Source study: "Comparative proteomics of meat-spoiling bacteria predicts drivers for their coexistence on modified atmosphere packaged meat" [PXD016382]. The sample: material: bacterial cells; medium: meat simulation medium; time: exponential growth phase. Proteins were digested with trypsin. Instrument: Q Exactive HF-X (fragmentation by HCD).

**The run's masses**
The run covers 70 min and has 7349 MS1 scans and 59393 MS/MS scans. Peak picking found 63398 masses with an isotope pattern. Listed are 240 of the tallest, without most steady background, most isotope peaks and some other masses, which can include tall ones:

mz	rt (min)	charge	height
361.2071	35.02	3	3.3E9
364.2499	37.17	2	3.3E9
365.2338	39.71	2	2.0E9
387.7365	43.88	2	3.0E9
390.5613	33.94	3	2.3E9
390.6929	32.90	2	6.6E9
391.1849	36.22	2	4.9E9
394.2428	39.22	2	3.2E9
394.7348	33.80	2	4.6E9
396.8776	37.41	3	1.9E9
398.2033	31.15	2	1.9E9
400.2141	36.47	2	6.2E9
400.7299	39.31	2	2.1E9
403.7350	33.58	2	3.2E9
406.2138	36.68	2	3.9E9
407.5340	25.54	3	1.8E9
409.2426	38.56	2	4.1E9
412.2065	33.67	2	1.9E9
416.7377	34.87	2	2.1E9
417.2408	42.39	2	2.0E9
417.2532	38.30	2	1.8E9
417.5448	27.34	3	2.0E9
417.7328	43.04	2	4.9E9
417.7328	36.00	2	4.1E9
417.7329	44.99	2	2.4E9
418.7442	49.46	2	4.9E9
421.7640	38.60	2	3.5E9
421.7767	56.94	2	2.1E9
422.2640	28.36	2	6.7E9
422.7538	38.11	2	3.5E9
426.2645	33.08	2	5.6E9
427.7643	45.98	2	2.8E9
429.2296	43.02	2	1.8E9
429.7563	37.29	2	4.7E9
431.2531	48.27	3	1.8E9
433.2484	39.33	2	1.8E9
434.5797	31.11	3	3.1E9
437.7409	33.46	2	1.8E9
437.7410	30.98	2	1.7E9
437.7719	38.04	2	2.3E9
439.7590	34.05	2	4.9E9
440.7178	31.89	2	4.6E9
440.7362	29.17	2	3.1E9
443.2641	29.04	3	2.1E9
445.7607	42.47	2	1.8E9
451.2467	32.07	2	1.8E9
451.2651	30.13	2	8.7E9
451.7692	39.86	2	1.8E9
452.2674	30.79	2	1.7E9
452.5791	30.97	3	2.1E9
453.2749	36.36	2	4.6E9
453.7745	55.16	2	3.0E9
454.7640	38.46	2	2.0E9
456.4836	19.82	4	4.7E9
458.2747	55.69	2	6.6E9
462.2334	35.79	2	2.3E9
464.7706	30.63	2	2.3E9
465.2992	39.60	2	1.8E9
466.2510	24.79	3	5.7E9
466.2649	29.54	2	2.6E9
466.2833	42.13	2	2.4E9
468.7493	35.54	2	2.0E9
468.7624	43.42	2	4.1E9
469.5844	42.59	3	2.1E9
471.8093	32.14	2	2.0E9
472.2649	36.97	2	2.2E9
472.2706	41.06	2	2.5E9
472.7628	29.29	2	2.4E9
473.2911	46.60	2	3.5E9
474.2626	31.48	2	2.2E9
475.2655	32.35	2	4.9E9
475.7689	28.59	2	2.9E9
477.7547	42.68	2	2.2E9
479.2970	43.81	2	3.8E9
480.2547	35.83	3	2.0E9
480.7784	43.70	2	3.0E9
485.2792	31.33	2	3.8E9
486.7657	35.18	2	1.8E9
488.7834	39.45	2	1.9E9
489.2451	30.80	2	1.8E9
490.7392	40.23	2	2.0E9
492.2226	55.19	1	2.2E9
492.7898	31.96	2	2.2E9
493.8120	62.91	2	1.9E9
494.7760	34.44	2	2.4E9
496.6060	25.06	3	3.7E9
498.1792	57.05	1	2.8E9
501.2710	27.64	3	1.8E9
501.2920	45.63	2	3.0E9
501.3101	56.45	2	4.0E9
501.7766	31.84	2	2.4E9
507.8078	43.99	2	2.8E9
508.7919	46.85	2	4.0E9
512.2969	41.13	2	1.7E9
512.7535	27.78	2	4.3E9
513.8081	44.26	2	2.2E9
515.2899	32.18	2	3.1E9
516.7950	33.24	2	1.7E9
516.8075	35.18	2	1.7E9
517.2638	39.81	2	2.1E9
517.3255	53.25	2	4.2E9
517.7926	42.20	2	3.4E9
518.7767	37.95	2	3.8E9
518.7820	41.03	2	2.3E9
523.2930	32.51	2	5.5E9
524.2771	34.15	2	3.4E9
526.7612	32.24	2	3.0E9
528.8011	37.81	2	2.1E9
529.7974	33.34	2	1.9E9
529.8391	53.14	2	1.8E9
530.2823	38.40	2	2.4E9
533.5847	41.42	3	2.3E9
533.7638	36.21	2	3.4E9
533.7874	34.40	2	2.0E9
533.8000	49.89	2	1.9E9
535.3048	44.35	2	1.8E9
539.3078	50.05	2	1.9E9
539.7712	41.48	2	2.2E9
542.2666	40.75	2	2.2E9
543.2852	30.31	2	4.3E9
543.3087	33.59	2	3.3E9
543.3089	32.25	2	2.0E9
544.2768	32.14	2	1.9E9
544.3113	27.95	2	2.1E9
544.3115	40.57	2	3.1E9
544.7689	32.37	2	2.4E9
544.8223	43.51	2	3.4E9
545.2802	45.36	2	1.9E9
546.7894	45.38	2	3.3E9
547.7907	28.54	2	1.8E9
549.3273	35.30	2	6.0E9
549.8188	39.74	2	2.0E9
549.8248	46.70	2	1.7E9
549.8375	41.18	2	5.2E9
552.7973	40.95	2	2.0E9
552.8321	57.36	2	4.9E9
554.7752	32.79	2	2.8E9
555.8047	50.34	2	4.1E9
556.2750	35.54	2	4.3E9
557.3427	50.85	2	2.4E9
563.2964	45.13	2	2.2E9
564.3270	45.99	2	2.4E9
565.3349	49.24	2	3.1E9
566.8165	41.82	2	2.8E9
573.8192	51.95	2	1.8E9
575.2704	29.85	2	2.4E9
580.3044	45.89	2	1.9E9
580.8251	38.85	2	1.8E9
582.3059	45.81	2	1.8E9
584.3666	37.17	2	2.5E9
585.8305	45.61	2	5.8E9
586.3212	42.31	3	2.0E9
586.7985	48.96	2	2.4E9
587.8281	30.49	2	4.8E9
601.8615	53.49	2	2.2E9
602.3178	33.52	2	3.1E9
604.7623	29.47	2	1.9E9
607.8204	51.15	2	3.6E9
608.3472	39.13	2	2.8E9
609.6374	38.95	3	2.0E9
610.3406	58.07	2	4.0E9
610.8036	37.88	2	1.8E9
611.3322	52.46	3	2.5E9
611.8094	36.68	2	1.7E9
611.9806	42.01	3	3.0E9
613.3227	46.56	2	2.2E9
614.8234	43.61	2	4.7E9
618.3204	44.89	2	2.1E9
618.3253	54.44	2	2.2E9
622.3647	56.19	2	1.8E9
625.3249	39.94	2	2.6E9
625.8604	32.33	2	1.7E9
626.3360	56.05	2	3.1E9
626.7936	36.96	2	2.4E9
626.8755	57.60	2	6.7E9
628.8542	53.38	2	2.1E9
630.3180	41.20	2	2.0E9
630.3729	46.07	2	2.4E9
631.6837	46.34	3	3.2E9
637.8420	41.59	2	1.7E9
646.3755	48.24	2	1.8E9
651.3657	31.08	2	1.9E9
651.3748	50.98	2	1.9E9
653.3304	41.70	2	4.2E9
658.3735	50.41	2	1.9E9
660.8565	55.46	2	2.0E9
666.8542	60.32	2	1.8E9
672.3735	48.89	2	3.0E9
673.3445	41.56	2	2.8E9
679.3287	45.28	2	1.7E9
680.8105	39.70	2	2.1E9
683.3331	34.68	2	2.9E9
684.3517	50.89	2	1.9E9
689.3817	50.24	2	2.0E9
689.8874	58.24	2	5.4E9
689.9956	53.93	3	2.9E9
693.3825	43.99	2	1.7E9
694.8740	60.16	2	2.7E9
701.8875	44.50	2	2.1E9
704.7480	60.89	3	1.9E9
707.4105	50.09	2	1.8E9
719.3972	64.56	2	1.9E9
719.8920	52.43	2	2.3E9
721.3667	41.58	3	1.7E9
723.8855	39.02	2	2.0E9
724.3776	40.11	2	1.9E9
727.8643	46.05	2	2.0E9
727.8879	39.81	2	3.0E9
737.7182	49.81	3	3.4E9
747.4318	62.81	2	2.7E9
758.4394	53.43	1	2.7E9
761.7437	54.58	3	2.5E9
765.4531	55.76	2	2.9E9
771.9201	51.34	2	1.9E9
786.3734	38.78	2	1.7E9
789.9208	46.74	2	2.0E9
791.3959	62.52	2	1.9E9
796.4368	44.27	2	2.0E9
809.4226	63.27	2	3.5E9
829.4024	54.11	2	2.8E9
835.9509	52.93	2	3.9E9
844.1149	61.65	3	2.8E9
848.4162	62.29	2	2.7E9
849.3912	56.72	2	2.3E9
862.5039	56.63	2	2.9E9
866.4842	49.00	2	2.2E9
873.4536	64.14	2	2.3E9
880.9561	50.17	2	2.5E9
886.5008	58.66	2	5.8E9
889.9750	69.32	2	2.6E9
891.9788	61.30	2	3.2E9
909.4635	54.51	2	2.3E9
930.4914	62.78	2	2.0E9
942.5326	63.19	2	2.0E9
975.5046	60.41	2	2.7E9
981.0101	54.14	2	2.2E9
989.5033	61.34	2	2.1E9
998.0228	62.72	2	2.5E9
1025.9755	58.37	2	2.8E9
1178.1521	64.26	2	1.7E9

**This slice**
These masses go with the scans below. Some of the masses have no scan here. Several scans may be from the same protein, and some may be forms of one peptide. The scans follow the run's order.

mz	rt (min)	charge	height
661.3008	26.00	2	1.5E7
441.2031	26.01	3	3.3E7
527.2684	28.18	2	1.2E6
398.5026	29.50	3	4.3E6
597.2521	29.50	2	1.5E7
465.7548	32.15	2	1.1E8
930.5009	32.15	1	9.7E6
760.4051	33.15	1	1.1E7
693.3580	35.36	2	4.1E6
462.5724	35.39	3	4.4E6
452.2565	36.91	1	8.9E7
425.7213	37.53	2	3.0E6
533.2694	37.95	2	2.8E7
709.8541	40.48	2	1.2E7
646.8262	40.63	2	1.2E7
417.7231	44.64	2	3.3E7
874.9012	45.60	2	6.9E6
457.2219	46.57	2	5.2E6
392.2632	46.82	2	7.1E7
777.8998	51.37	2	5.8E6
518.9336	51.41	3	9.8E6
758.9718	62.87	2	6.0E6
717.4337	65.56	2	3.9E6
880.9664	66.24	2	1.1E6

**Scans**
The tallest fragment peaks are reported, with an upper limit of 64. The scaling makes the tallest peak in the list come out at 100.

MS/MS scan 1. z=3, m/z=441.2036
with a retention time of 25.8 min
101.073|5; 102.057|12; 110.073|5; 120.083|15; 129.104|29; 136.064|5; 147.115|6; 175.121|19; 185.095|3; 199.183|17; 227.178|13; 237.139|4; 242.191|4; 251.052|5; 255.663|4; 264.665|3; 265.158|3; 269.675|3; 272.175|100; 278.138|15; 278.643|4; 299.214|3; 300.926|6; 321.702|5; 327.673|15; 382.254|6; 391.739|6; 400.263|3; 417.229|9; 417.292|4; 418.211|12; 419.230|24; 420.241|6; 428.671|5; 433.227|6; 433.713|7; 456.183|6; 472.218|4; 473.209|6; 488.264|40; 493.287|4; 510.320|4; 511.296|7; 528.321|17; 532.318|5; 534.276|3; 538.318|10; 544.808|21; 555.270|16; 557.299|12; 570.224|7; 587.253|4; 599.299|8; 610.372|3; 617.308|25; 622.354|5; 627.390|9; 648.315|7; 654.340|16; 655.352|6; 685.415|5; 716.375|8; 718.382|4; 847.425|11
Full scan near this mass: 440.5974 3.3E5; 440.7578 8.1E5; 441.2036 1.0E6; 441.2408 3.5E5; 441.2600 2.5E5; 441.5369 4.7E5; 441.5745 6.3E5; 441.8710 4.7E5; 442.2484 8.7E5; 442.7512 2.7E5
Call: KDDNNSNFDPR
Probability correct: 99%
Source protein: COG1399 protein in cluster with ribosomal protein L32p, Firmicutes subfamily (C122C_0995, A0A9Q3SZ88)
Interpreted peaks: 272.175 -> y2, 175.121 -> y1, 120.083 -> imm. F, 570.224 -> b5-NH3, 648.315 -> y5, 456.183 -> b4-NH3, 473.209 -> y8-H2O^2, 587.253 -> b5, 185.095 -> y3-H2O^2, 534.276 -> y4

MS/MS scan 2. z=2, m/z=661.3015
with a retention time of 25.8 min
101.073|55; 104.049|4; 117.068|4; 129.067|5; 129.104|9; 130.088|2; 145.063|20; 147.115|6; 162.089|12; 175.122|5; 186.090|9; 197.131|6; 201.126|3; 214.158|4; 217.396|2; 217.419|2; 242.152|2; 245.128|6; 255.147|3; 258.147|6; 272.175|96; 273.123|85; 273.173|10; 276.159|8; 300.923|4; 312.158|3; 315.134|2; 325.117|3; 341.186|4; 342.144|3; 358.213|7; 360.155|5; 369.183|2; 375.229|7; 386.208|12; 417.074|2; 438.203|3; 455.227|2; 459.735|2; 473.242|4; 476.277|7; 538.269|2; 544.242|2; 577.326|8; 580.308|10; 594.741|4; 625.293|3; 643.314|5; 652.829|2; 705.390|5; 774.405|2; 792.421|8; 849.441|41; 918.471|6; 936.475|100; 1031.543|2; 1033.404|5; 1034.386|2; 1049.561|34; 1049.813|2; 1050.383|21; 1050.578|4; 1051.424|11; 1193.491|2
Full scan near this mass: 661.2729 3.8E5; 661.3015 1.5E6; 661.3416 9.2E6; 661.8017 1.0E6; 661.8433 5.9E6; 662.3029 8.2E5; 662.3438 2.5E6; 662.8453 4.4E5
Call: KDDNNSNFDPR
Probability correct: 90%
Source protein: COG1399 protein in cluster with ribosomal protein L32p, Firmicutes subfamily (C122C_0995, A0A9Q3SZ88)
Interpreted peaks: 272.175 -> y2, 175.122 -> y1, 1033.404 -> b9-NH3, 255.147 -> y2-NH3, 369.183 -> y3-H2O, 1193.491 -> y10

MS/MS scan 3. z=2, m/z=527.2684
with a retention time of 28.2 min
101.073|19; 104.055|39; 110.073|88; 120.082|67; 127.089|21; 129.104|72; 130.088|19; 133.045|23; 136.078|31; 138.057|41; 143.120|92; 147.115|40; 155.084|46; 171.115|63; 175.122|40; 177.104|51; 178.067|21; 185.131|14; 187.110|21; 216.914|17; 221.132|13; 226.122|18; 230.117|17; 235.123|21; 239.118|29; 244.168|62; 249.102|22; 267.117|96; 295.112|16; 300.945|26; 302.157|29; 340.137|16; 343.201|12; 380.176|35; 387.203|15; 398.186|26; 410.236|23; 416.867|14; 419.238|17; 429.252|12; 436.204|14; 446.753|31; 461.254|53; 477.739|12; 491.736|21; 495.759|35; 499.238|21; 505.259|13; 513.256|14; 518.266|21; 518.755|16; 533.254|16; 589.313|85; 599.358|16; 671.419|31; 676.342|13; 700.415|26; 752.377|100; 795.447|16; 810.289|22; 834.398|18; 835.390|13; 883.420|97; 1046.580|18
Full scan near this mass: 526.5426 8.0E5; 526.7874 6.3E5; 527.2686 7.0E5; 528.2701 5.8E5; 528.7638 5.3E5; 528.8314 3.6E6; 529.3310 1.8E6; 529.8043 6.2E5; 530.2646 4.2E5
Call: AVMYQGQTR
Probability correct: 99%
Source protein: Permease of the major facilitator superfamily (C122C_0457, A0ABP2B324)
Interpreted peaks: 752.377 -> y6, 883.420 -> y7, 143.120 -> a2, 589.313 -> y5, 171.115 -> b2, 461.254 -> y4, 175.122 -> y1, 104.055 -> imm. M, 136.078 -> imm. Y, 302.157 -> b3, 518.266 -> precursor-H2O^2, 101.073 -> imm. Q, 518.755 -> precursor-NH3^2, 387.203 -> y3-NH3

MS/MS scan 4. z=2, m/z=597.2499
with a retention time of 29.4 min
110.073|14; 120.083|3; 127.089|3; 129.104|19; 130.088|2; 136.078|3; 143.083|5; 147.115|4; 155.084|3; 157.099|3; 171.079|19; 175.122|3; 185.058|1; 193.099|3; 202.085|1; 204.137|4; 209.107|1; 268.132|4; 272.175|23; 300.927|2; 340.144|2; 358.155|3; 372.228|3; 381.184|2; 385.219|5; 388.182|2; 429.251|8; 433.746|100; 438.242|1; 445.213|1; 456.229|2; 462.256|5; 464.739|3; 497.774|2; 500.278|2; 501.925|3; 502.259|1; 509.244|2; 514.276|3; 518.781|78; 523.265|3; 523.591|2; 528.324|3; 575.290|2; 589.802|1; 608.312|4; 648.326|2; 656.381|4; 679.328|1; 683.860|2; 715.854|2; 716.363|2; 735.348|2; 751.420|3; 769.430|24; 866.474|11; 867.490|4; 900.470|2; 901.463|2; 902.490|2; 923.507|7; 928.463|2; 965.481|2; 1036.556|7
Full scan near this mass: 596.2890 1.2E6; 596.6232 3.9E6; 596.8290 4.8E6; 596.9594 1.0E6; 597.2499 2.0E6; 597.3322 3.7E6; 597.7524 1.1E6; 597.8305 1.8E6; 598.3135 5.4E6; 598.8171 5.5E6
Call: DDNNSNFDPR
Probability correct: 90%
Source protein: COG1399 protein in cluster with ribosomal protein L32p, Firmicutes subfamily (C122C_0995, A0A9Q3SZ88)
Interpreted peaks: 272.175 -> y2, 120.083 -> imm. F, 175.122 -> y1, 735.348 -> y6

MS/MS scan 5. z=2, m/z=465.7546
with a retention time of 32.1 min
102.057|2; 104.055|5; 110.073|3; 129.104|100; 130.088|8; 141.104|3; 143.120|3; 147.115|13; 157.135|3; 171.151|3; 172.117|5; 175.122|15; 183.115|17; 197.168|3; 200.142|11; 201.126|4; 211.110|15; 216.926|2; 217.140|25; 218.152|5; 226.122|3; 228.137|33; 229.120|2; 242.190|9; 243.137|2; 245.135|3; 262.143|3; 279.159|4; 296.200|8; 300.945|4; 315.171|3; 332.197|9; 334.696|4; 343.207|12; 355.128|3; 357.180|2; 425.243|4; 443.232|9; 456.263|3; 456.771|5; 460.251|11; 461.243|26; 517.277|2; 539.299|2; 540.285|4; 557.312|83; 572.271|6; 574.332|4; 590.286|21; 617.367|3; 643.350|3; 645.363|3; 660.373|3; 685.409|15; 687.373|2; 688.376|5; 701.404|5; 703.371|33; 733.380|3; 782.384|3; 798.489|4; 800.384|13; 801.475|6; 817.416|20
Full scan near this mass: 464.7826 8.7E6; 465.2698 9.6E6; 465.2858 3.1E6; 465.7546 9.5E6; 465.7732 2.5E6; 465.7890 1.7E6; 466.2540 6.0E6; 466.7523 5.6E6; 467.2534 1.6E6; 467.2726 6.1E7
Call: LNLEENAK
Probability correct: 99%
Source protein: COG1399 protein in cluster with ribosomal protein L32p, Firmicutes subfamily (C122C_0995, A0A9Q3SZ88)
Interpreted peaks: 129.104 -> y1-H2O, 228.137 -> b2, 703.371 -> y6, 461.243 -> y4, 590.286 -> y5, 817.416 -> y7, 211.110 -> b2-NH3, 800.384 -> y7-NH3, 147.115 -> y1, 200.142 -> a2, 443.232 -> y4-H2O, 332.197 -> y3, 130.088 -> y1-NH3, 572.271 -> y5-H2O, 218.152 -> y2, 201.126 -> y2-NH3, 315.171 -> y3-NH3, 102.057 -> imm. E, 357.180 -> internal NLE

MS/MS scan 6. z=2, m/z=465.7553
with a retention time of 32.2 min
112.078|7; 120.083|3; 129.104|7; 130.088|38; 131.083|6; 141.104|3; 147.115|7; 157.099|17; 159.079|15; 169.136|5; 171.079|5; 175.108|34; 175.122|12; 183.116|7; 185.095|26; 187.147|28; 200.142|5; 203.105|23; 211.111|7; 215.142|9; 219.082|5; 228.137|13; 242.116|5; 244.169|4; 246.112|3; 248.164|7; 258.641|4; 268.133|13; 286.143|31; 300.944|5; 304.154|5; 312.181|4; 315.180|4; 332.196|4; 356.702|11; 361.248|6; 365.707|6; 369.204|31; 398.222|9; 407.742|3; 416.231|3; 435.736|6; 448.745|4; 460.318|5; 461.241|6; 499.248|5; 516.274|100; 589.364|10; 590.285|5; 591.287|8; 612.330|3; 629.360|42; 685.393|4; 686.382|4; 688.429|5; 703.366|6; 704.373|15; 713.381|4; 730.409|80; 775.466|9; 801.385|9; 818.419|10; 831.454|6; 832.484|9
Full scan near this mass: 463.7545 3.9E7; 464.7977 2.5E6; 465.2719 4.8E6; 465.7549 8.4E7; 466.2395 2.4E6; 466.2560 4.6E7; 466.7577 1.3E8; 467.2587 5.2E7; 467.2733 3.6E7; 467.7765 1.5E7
Same precursor as scan 5 and at about the same time. Shared peaks include scan 5's b2, y1, y3, y4, y5 and y6.
Call: LNLEENAK
Probability correct: 90%
Source protein: COG1399 protein in cluster with ribosomal protein L32p, Firmicutes subfamily (C122C_0995, A0A9Q3SZ88)
Interpreted peaks: 130.088 -> y1-NH3, 228.137 -> b2, 147.115 -> y1, 211.111 -> b2-NH3, 129.104 -> y1-H2O, 703.366 -> y6, 461.241 -> y4, 200.142 -> a2, 590.285 -> y5, 332.196 -> y3

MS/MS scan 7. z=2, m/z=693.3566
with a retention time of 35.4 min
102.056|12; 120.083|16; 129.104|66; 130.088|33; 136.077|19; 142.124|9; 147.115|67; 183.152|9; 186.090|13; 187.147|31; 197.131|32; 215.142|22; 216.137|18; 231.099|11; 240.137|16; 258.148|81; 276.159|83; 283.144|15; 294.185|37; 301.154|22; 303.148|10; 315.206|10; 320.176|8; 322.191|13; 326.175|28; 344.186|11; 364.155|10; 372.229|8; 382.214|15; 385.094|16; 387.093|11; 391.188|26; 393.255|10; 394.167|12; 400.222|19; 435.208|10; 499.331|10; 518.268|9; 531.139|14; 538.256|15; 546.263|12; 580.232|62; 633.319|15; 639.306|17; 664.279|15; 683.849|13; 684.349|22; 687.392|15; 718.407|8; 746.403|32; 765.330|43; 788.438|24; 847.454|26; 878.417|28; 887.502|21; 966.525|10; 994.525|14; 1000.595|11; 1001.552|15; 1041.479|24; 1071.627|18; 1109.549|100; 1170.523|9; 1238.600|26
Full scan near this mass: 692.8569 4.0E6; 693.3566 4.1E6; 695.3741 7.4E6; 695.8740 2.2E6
Call: YRQNALTFDEK isolated at M+1
Probability correct: 99%
Source protein: COG1399 protein in cluster with ribosomal protein L32p, Firmicutes subfamily (C122C_0995, A0A9Q3SZ88)
Interpreted peaks: 1109.549 -> b9, 276.159 -> y2, 258.148 -> y2-H2O, 147.115 -> y1, 129.104 -> y1-H2O, 130.088 -> y1-NH3, 197.131 -> internal LT-H2O, 746.403 -> b6, 187.147 -> internal LT-CO, 847.454 -> b7, 1238.600 -> b10, 391.188 -> y3, 215.142 -> internal LT, 684.349 -> precursor-NH3^2, 400.222 -> internal NALT, 136.077 -> imm. Y, 639.306 -> y5, 120.083 -> imm. F, 538.256 -> y4, 633.319 -> b5, 994.525 -> b8, 683.849 -> precursor-H2O^2, 186.090 -> internal NA, 102.056 -> imm. E, 303.148 -> b2-NH3, 966.525 -> a8, 364.155 -> internal TFD, 320.176 -> b2, 718.407 -> a6

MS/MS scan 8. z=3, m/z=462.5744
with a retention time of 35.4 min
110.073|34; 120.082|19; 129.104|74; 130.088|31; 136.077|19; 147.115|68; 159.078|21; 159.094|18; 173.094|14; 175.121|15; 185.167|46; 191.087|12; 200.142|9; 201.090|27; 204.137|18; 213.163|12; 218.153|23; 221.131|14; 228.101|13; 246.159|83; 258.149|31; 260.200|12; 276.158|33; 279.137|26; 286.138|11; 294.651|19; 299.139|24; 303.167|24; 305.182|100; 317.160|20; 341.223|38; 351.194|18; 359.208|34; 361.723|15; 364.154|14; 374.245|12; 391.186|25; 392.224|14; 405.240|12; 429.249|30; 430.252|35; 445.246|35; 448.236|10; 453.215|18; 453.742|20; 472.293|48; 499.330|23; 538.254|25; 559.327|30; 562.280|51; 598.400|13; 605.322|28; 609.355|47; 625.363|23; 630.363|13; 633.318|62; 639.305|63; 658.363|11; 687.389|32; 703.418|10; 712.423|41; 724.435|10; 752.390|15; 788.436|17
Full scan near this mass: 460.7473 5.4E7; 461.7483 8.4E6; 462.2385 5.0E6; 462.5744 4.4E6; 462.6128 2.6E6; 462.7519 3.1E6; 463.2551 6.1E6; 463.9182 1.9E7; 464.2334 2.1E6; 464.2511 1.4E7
Call: YRQNALTFDEK isolated at M+1
Probability correct: 99%
Source protein: COG1399 protein in cluster with ribosomal protein L32p, Firmicutes subfamily (C122C_0995, A0A9Q3SZ88)
Interpreted peaks: 129.104 -> y1-H2O, 147.115 -> y1, 639.305 -> y5, 633.318 -> b5, 562.280 -> b4, 276.158 -> y2, 130.088 -> y1-NH3, 258.149 -> y2-H2O, 605.322 -> a5, 391.186 -> y3, 538.254 -> y4, 317.160 -> b5^2, 120.082 -> imm. F, 136.077 -> imm. Y, 752.390 -> y6, 364.154 -> internal TFD, 448.236 -> b3

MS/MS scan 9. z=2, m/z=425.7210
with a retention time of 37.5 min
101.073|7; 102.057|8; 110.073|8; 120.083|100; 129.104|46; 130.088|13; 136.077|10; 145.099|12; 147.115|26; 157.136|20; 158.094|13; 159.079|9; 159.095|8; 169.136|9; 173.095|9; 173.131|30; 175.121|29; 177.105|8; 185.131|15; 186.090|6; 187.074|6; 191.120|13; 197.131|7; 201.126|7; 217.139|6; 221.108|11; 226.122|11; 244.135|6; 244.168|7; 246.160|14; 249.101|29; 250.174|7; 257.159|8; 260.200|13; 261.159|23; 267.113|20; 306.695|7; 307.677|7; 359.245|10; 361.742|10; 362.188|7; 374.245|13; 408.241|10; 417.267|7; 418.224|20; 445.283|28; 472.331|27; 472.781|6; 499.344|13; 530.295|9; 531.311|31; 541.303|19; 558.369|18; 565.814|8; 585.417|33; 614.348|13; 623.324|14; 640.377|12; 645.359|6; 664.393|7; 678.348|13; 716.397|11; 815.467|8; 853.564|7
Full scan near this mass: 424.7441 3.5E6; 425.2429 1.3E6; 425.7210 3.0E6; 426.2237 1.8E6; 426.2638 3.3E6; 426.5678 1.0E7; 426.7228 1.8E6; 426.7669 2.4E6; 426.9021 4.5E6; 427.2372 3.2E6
Call: ATM[+15.9949]LGWR
Probability correct: 90%
Source protein: Permease of the major facilitator superfamily (C122C_0457, A0ABP2B324)
Interpreted peaks: 531.311 -> y4, 175.121 -> y1, 418.224 -> y3, 158.094 -> y1-NH3, 614.348 -> y5-CH4SO, 678.348 -> y5, 145.099 -> a2, 173.095 -> b2, 159.095 -> imm. W

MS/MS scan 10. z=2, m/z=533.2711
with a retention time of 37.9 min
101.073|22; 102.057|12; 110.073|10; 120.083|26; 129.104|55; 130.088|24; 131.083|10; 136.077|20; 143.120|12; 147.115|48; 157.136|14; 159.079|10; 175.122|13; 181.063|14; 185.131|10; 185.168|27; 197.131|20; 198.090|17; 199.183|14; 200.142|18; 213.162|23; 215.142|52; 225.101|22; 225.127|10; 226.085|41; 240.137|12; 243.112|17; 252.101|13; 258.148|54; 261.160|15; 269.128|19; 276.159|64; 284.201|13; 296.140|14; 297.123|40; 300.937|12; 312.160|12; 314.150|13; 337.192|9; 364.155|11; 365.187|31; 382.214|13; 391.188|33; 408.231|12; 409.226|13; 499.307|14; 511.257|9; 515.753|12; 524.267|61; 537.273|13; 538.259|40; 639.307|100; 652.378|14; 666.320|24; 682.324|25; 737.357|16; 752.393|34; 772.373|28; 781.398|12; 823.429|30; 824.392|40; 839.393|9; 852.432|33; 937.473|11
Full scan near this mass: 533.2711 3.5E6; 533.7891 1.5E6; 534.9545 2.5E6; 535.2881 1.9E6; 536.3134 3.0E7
Call: QNALTFDEK
Probability correct: 99%
Source protein: COG1399 protein in cluster with ribosomal protein L32p, Firmicutes subfamily (C122C_0995, A0A9Q3SZ88)
Interpreted peaks: 639.307 -> y5, 276.159 -> y2, 524.267 -> precursor-H2O^2, 129.104 -> y1-H2O, 258.148 -> y2-H2O, 215.142 -> internal LT, 147.115 -> y1, 226.085 -> b2-NH3, 297.123 -> b3-NH3, 538.259 -> y4, 752.393 -> y6, 391.188 -> y3, 823.429 -> y7, 772.373 -> b7-H2O, 120.083 -> imm. F, 130.088 -> y1-NH3, 101.073 -> a1, 225.101 -> b2-H2O, 197.131 -> internal LT-H2O, 243.112 -> b2, 157.136 -> internal AL-CO, 296.140 -> b3-H2O, 409.226 -> b4-H2O, 314.150 -> b3, 102.057 -> imm. E, 937.473 -> y8, 364.155 -> internal TFD, 185.131 -> internal AL, 511.257 -> b5-NH3

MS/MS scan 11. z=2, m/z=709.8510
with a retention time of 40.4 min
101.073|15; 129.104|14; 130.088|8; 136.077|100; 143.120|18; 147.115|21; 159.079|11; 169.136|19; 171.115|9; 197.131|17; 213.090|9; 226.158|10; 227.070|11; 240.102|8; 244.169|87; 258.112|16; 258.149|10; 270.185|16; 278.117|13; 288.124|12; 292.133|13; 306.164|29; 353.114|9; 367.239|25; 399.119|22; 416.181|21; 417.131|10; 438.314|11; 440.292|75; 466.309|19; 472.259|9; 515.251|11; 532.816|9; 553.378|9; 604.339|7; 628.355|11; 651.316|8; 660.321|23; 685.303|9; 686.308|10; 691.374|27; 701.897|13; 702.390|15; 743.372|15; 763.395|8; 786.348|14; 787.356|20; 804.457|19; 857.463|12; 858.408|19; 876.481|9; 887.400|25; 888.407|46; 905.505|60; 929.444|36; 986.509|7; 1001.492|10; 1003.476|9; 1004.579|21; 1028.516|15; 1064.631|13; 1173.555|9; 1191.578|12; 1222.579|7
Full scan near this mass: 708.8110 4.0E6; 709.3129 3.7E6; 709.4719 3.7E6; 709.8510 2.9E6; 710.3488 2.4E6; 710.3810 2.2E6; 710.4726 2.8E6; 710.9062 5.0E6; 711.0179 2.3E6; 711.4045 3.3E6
Call: VPDTTEMLAADQK
Probability correct: 90%
Source protein: Permease of the major facilitator superfamily (C122C_0457, A0ABP2B324)
Interpreted peaks: 888.407 -> y8-NH3, 660.321 -> y12^2, 147.115 -> y1, 169.136 -> a2, 197.131 -> b2, 515.251 -> y5-NH3, 258.149 -> y2-NH3, 651.316 -> y12-H2O^2, 130.088 -> y1-NH3, 1222.579 -> y11

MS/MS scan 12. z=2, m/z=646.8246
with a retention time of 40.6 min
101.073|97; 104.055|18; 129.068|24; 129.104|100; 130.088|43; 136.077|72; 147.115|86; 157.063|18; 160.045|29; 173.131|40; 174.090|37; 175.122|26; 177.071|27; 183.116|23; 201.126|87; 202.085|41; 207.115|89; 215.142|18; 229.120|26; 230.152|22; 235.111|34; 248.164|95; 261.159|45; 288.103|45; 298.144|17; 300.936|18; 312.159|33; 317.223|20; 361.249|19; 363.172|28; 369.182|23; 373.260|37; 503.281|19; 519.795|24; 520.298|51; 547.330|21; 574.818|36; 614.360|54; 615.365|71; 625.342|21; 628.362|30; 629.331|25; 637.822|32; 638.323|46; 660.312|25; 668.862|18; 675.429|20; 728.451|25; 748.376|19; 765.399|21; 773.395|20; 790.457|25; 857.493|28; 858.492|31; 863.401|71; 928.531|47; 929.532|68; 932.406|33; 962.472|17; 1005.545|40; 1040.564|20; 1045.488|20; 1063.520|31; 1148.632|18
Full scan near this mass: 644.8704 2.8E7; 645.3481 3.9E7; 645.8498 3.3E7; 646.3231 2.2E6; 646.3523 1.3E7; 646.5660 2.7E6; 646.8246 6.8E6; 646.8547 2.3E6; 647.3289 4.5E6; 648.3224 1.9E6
Call: [+27.9949]-MQSQDKWITK
Probability correct: 85%
Source protein: Permease of the major facilitator superfamily (C122C_0457, A0ABP2B324)
Interpreted peaks: 129.104 -> y1-H2O, 101.073 -> imm. Q, 248.164 -> y2, 147.115 -> y1, 638.323 -> precursor-H2O^2 iso1, 288.103 -> b2, 130.088 -> y1-NH3, 1005.545 -> y8, 932.406 -> b7, 637.822 -> precursor-H2O^2, 160.045 -> b1, 790.457 -> y6, 230.152 -> y2-H2O, 547.330 -> y4, 675.429 -> y5, 1045.488 -> b8, 503.281 -> y8^2, 361.249 -> y3, 104.055 -> imm. M

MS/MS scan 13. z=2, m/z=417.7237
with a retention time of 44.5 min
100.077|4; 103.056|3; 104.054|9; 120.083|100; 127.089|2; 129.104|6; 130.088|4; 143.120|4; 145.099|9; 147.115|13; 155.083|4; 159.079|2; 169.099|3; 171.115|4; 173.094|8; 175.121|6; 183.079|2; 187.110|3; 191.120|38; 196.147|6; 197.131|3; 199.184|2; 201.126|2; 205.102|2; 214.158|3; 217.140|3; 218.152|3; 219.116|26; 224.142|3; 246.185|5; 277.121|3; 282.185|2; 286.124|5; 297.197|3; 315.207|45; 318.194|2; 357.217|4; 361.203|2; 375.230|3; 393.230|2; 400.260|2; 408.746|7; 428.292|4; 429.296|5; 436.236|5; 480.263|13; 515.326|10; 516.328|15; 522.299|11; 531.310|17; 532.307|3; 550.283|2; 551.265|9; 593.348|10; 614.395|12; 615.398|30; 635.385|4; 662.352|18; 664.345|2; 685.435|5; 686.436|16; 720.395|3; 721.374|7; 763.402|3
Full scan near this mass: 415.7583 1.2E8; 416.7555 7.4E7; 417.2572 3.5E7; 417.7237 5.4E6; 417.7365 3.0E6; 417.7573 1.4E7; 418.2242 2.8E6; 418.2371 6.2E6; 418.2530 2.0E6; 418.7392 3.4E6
Compared with scan 9, the neutral mass is about 15.99 Da lighter. Shared peaks include that scan's b2, y1 and y4. Shifted by that mass: that scan's y5 to 662.352.
Call: ATMLGWR
Probability correct: 90%
Source protein: Permease of the major facilitator superfamily (C122C_0457, A0ABP2B324)
Interpreted peaks: 662.352 -> y5, 531.310 -> y4, 104.054 -> imm. M, 145.099 -> a2, 173.094 -> b2, 175.121 -> y1, 286.124 -> b3-H2O, 155.083 -> b2-H2O, 763.402 -> y6, 361.203 -> y2
Apparently also in the isolation window: FAVSLPAK, charge 2, m/z 416.76; its peaks: 147.115 -> y1, 218.152 -> y2, 219.116 -> b2, 315.207 -> y3, 428.292 -> y4, 515.326 -> y5, 614.395 -> y6, 685.435 -> y7

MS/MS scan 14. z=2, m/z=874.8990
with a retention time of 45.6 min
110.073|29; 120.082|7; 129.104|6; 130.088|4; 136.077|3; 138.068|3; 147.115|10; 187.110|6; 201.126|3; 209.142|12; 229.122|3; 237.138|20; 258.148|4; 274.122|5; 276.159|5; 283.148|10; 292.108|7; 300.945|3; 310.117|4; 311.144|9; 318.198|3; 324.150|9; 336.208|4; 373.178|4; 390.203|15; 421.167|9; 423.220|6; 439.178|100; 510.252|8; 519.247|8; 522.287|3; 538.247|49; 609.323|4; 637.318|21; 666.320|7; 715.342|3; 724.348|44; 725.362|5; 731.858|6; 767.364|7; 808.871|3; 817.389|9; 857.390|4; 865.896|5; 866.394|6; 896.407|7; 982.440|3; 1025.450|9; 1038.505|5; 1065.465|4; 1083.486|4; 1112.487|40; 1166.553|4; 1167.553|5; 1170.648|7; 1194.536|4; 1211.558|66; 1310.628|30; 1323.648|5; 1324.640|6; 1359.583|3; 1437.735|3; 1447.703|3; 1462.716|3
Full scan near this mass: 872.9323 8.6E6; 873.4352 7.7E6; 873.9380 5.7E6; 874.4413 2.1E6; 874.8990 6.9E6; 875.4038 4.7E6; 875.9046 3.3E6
Call: DWHVVSEETFENEK
Probability correct: 90%
Source protein: COG1399 protein in cluster with ribosomal protein L32p, Firmicutes subfamily (C122C_0995, A0A9Q3SZ88)
Interpreted peaks: 439.178 -> b3, 1211.558 -> y10, 538.247 -> b4, 724.348 -> b6, 1112.487 -> y9, 1310.628 -> y11, 110.073 -> imm. H, 637.318 -> b5, 237.138 -> internal HV, 390.203 -> y3, 209.142 -> internal HV-CO, 147.115 -> y1, 421.167 -> b3-H2O, 817.389 -> y13^2, 324.150 -> internal WH, 1025.450 -> y8, 519.247 -> y4, 510.252 -> a4, 120.082 -> imm. F, 896.407 -> y7, 767.364 -> y6, 666.320 -> y5, 423.220 -> internal WHV, 129.104 -> y1-H2O, 866.394 -> precursor-NH3^2, 187.110 -> internal VS, 276.159 -> y2, 865.896 -> precursor-H2O^2, 274.122 -> a2, 336.208 -> internal HVV, 373.178 -> y3-NH3, 258.148 -> y2-H2O, 1083.486 -> b9, 609.323 -> a5, 1194.536 -> y10-NH3, 130.088 -> y1-NH3, 982.440 -> b8, 522.287 -> internal WHVV, 808.871 -> y13-NH3^2, 715.342 -> y12-H2O^2

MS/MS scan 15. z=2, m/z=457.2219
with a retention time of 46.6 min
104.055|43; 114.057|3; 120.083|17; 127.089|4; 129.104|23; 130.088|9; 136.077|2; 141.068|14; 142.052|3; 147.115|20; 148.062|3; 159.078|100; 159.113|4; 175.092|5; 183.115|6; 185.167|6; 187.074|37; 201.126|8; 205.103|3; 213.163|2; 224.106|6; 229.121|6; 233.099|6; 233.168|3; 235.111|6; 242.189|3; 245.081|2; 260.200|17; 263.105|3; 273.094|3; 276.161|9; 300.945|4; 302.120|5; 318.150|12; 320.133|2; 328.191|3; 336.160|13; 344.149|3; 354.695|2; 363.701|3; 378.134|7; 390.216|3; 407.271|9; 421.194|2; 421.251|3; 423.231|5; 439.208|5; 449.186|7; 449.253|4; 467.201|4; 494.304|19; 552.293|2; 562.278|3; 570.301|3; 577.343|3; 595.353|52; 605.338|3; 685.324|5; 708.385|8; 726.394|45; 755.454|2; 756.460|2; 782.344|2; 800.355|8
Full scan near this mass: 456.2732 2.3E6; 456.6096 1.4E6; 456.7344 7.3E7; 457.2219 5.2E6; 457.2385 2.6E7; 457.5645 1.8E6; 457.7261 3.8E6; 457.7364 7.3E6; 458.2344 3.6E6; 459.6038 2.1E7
Call: LDDFFKE
Probability correct: 90%
Source protein: COG1399 protein in cluster with ribosomal protein L32p, Firmicutes subfamily (C122C_0995, A0A9Q3SZ88)
Interpreted peaks: 120.083 -> imm. F, 276.161 -> y2, 201.126 -> a2, 800.355 -> y6, 229.121 -> b2, 423.231 -> y3, 685.324 -> y5, 570.301 -> y4, 344.149 -> b3, 148.062 -> y1, 552.293 -> y4-H2O, 782.344 -> y6-H2O
Apparently also in the isolation window: DAMTSFIK, charge 2, m/z 456.73; its peaks: 147.115 -> y1, 187.074 -> b2, 260.200 -> y2, 407.271 -> y3, 494.304 -> y4, 595.353 -> y5, 726.394 -> y6

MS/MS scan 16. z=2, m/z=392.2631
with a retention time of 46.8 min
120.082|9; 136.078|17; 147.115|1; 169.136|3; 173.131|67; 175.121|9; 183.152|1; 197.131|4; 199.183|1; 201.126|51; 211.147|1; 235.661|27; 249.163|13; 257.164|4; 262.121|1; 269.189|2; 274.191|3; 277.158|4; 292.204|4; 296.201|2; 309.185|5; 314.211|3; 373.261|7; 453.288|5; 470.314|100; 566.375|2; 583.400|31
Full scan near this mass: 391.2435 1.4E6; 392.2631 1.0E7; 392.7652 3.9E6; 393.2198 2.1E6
Call: SLLPVVR
Probability correct: 99%
Source protein: COG1399 protein in cluster with ribosomal protein L32p, Firmicutes subfamily (C122C_0995, A0A9Q3SZ88)
Interpreted peaks: 470.314 -> y4, 173.131 -> a2, 201.126 -> b2, 583.400 -> y5, 235.661 -> y4^2, 175.121 -> y1, 373.261 -> y3, 453.288 -> y4-NH3, 292.204 -> y5^2, 197.131 -> internal PV, 257.164 -> y2-NH3, 274.191 -> y2, 314.211 -> b3, 169.136 -> internal PV-CO, 296.201 -> b3-H2O, 566.375 -> y5-NH3, 183.152 -> internal LP-CO, 211.147 -> internal LP

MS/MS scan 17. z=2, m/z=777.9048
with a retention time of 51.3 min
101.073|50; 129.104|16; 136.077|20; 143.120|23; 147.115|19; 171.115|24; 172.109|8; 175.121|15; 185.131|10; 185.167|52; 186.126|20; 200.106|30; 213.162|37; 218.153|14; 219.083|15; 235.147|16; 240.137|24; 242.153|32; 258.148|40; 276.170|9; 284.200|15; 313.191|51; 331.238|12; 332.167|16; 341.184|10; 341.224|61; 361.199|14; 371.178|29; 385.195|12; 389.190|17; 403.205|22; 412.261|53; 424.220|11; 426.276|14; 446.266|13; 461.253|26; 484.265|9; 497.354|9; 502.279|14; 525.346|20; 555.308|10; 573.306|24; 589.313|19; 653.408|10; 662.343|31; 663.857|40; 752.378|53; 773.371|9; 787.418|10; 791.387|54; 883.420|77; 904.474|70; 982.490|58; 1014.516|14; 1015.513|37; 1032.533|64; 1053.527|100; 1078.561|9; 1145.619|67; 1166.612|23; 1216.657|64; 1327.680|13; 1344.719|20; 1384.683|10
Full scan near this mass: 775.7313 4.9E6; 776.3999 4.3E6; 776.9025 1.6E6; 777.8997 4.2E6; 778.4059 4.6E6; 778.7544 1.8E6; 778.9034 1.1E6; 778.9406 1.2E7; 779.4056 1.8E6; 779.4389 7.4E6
Relative to scan 3, this peptide measures about 501.27 Da heavier. Shared peaks include that scan's b2, y1, y4, y5, y6 and y7.
Call: AVSMIAVMYQGQTR
Probability correct: 99%
Source protein: Permease of the major facilitator superfamily (C122C_0457, A0ABP2B324)
Interpreted peaks: 1053.527 -> y9, 883.420 -> y7, 982.490 -> y8, 752.378 -> y6, 101.073 -> imm. Q, 258.148 -> b3, 371.178 -> b4-H2O, 461.253 -> y4, 240.137 -> b3-H2O, 171.115 -> b2, 1166.612 -> y10, 143.120 -> a2, 403.205 -> internal SMIA, 136.077 -> imm. Y, 589.313 -> y5, 389.190 -> b4, 332.167 -> internal SMI, 175.121 -> y1, 284.200 -> internal IAV, 502.279 -> b5, 1384.683 -> y12, 555.308 -> b6-H2O, 484.265 -> b5-H2O, 276.170 -> y2

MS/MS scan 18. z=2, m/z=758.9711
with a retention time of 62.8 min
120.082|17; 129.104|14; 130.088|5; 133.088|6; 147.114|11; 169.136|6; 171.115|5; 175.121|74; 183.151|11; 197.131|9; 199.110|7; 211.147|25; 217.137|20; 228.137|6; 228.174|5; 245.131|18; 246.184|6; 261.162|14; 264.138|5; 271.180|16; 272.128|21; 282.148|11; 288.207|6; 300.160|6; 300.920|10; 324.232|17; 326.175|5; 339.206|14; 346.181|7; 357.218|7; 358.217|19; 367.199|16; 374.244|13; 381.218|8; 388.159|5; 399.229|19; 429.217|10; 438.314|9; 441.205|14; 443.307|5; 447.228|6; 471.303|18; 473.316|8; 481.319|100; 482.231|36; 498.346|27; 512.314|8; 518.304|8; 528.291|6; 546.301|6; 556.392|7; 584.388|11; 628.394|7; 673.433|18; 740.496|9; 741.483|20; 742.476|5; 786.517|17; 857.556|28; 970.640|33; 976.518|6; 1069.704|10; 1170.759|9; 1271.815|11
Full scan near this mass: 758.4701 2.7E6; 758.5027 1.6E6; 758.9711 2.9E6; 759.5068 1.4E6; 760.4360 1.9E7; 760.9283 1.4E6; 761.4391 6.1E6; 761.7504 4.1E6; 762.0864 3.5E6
Call: FPTTVLALSLVQVK isolated at M+1
Probability correct: 99%
Source protein: COG1399 protein in cluster with ribosomal protein L32p, Firmicutes subfamily (C122C_0995, A0A9Q3SZ88)
Interpreted peaks: 970.640 -> y9, 857.556 -> y8, 217.137 -> a2, 399.229 -> internal PTTV, 245.131 -> b2, 673.433 -> y6, 120.082 -> imm. F, 786.517 -> y7, 129.104 -> y1-H2O, 374.244 -> y3, 1271.815 -> y12, 282.148 -> internal PTT-H2O, 147.114 -> y1, 429.217 -> b4-H2O, 1069.704 -> y10, 1170.759 -> y11, 473.316 -> y4, 518.304 -> a5, 512.314 -> internal PTTVL, 346.181 -> b3, 357.218 -> y3-NH3, 246.184 -> y2, 528.291 -> b5-H2O, 546.301 -> b5, 447.228 -> b4, 300.160 -> internal PTT, 130.088 -> y1-NH3, 228.174 -> y2-H2O

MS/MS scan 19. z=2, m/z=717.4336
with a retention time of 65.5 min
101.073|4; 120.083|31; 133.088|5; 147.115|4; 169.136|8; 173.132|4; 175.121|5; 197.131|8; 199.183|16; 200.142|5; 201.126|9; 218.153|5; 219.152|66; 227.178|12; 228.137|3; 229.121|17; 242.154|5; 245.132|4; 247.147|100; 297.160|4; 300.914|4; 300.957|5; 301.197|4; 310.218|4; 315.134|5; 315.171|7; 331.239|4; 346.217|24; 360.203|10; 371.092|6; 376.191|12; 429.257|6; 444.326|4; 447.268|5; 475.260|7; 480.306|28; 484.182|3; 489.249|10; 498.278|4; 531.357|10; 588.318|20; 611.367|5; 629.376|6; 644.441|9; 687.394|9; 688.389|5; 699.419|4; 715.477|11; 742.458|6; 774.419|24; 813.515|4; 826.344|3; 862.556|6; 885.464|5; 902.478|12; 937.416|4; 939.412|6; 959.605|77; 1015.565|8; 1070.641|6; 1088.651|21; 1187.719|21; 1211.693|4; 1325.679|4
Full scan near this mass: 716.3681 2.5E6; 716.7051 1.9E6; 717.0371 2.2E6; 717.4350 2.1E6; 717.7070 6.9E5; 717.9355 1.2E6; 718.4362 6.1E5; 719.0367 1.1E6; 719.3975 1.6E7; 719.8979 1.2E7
Call: VFVEPFALSLLAK
Probability correct: 99%
Source protein: Permease of the major facilitator superfamily (C122C_0457, A0ABP2B324)
Interpreted peaks: 247.147 -> b2, 959.605 -> y9, 219.152 -> a2, 120.083 -> imm. F, 480.306 -> y9^2, 346.217 -> b3, 1187.719 -> y11, 1088.651 -> y10, 229.121 -> internal VE, 199.183 -> internal LL-CO, 227.178 -> internal LL, 376.191 -> internal FVE, 715.477 -> y7, 531.357 -> y5, 201.126 -> y2-NH3, 644.441 -> y6, 475.260 -> b4, 862.556 -> y8, 629.376 -> internal PFALSL, 1070.641 -> y10-H2O, 429.257 -> internal PFAL, 218.153 -> y2, 200.142 -> y2-H2O, 447.268 -> a4, 245.132 -> internal PF, 444.326 -> y4, 147.115 -> y1, 331.239 -> y3

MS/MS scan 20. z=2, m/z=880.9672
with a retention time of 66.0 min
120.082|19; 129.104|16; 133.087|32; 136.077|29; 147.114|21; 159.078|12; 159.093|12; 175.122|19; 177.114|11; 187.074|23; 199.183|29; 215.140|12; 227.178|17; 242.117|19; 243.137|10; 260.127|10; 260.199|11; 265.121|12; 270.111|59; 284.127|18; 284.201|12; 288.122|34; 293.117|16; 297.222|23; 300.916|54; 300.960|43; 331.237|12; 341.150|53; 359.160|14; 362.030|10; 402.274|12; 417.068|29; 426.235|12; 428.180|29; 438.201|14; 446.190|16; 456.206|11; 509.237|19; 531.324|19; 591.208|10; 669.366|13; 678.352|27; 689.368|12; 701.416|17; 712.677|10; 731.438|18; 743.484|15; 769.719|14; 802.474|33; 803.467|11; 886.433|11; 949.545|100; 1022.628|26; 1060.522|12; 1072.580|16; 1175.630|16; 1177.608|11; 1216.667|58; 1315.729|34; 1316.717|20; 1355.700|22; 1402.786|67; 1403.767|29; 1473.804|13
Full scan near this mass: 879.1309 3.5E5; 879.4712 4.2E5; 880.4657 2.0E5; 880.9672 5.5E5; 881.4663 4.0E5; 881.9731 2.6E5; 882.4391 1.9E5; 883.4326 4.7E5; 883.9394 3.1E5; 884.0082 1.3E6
Call: no peptide assigned

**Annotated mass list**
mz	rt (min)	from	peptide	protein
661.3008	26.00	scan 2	KDDNNSNFDPR	COG1399 protein in cluster with ribosomal protein L32p, Firmicutes subfamily (A0A9Q3SZ88)
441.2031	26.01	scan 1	KDDNNSNFDPR	COG1399 protein in cluster with ribosomal protein L32p, Firmicutes subfamily (A0A9Q3SZ88)
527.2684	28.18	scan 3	AVMYQGQTR	Permease of the major facilitator superfamily (A0ABP2B324)
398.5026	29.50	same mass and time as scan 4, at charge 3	DDNNSNFDPR	COG1399 protein in cluster with ribosomal protein L32p, Firmicutes subfamily (A0A9Q3SZ88)
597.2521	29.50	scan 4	DDNNSNFDPR	COG1399 protein in cluster with ribosomal protein L32p, Firmicutes subfamily (A0A9Q3SZ88)
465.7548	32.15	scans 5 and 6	LNLEENAK	COG1399 protein in cluster with ribosomal protein L32p, Firmicutes subfamily (A0A9Q3SZ88)
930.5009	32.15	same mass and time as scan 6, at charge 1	LNLEENAK	COG1399 protein in cluster with ribosomal protein L32p, Firmicutes subfamily (A0A9Q3SZ88)
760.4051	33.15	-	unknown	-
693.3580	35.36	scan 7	YRQNALTFDEK isolated at M+1	COG1399 protein in cluster with ribosomal protein L32p, Firmicutes subfamily (A0A9Q3SZ88)
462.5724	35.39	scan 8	YRQNALTFDEK isolated at M+1	COG1399 protein in cluster with ribosomal protein L32p, Firmicutes subfamily (A0A9Q3SZ88)
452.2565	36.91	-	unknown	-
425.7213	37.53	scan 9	ATM[+15.9949]LGWR	Permease of the major facilitator superfamily (A0ABP2B324)
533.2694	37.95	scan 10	QNALTFDEK	COG1399 protein in cluster with ribosomal protein L32p, Firmicutes subfamily (A0A9Q3SZ88)
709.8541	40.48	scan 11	VPDTTEMLAADQK	Permease of the major facilitator superfamily (A0ABP2B324)
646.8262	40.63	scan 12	[+27.9949]-MQSQDKWITK	Permease of the major facilitator superfamily (A0ABP2B324)
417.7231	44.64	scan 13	ATMLGWR	Permease of the major facilitator superfamily (A0ABP2B324)
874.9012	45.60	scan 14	DWHVVSEETFENEK	COG1399 protein in cluster with ribosomal protein L32p, Firmicutes subfamily (A0A9Q3SZ88)
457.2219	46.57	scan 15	LDDFFKE	COG1399 protein in cluster with ribosomal protein L32p, Firmicutes subfamily (A0A9Q3SZ88)
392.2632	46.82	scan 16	SLLPVVR	COG1399 protein in cluster with ribosomal protein L32p, Firmicutes subfamily (A0A9Q3SZ88)
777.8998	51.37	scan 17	AVSMIAVMYQGQTR	Permease of the major facilitator superfamily (A0ABP2B324)
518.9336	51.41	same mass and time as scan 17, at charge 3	AVSMIAVMYQGQTR	Permease of the major facilitator superfamily (A0ABP2B324)
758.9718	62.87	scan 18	FPTTVLALSLVQVK isolated at M+1	COG1399 protein in cluster with ribosomal protein L32p, Firmicutes subfamily (A0A9Q3SZ88)
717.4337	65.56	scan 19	VFVEPFALSLLAK	Permease of the major facilitator superfamily (A0ABP2B324)
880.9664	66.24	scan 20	unknown	-

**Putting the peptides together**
- Scans 1, 2, 4, 5, 6, 7, 8, 10, 14, 15, 16 and 18: 9 peptides of COG1399 protein in cluster with ribosomal protein L32p, Firmicutes subfamily (C122C_0995, A0A9Q3SZ88). These scans cover residues 11-29, 32-45, 73-79, 147-171 and 175-181 of its 181 residues.
- Scans 3, 9, 11, 12, 13, 17 and 19: 6 peptides of Permease of the major facilitator superfamily (C122C_0457, A0ABP2B324). These scans cover residues 1-10, 116-136, 180-192 and 346-358 of its 397 residues.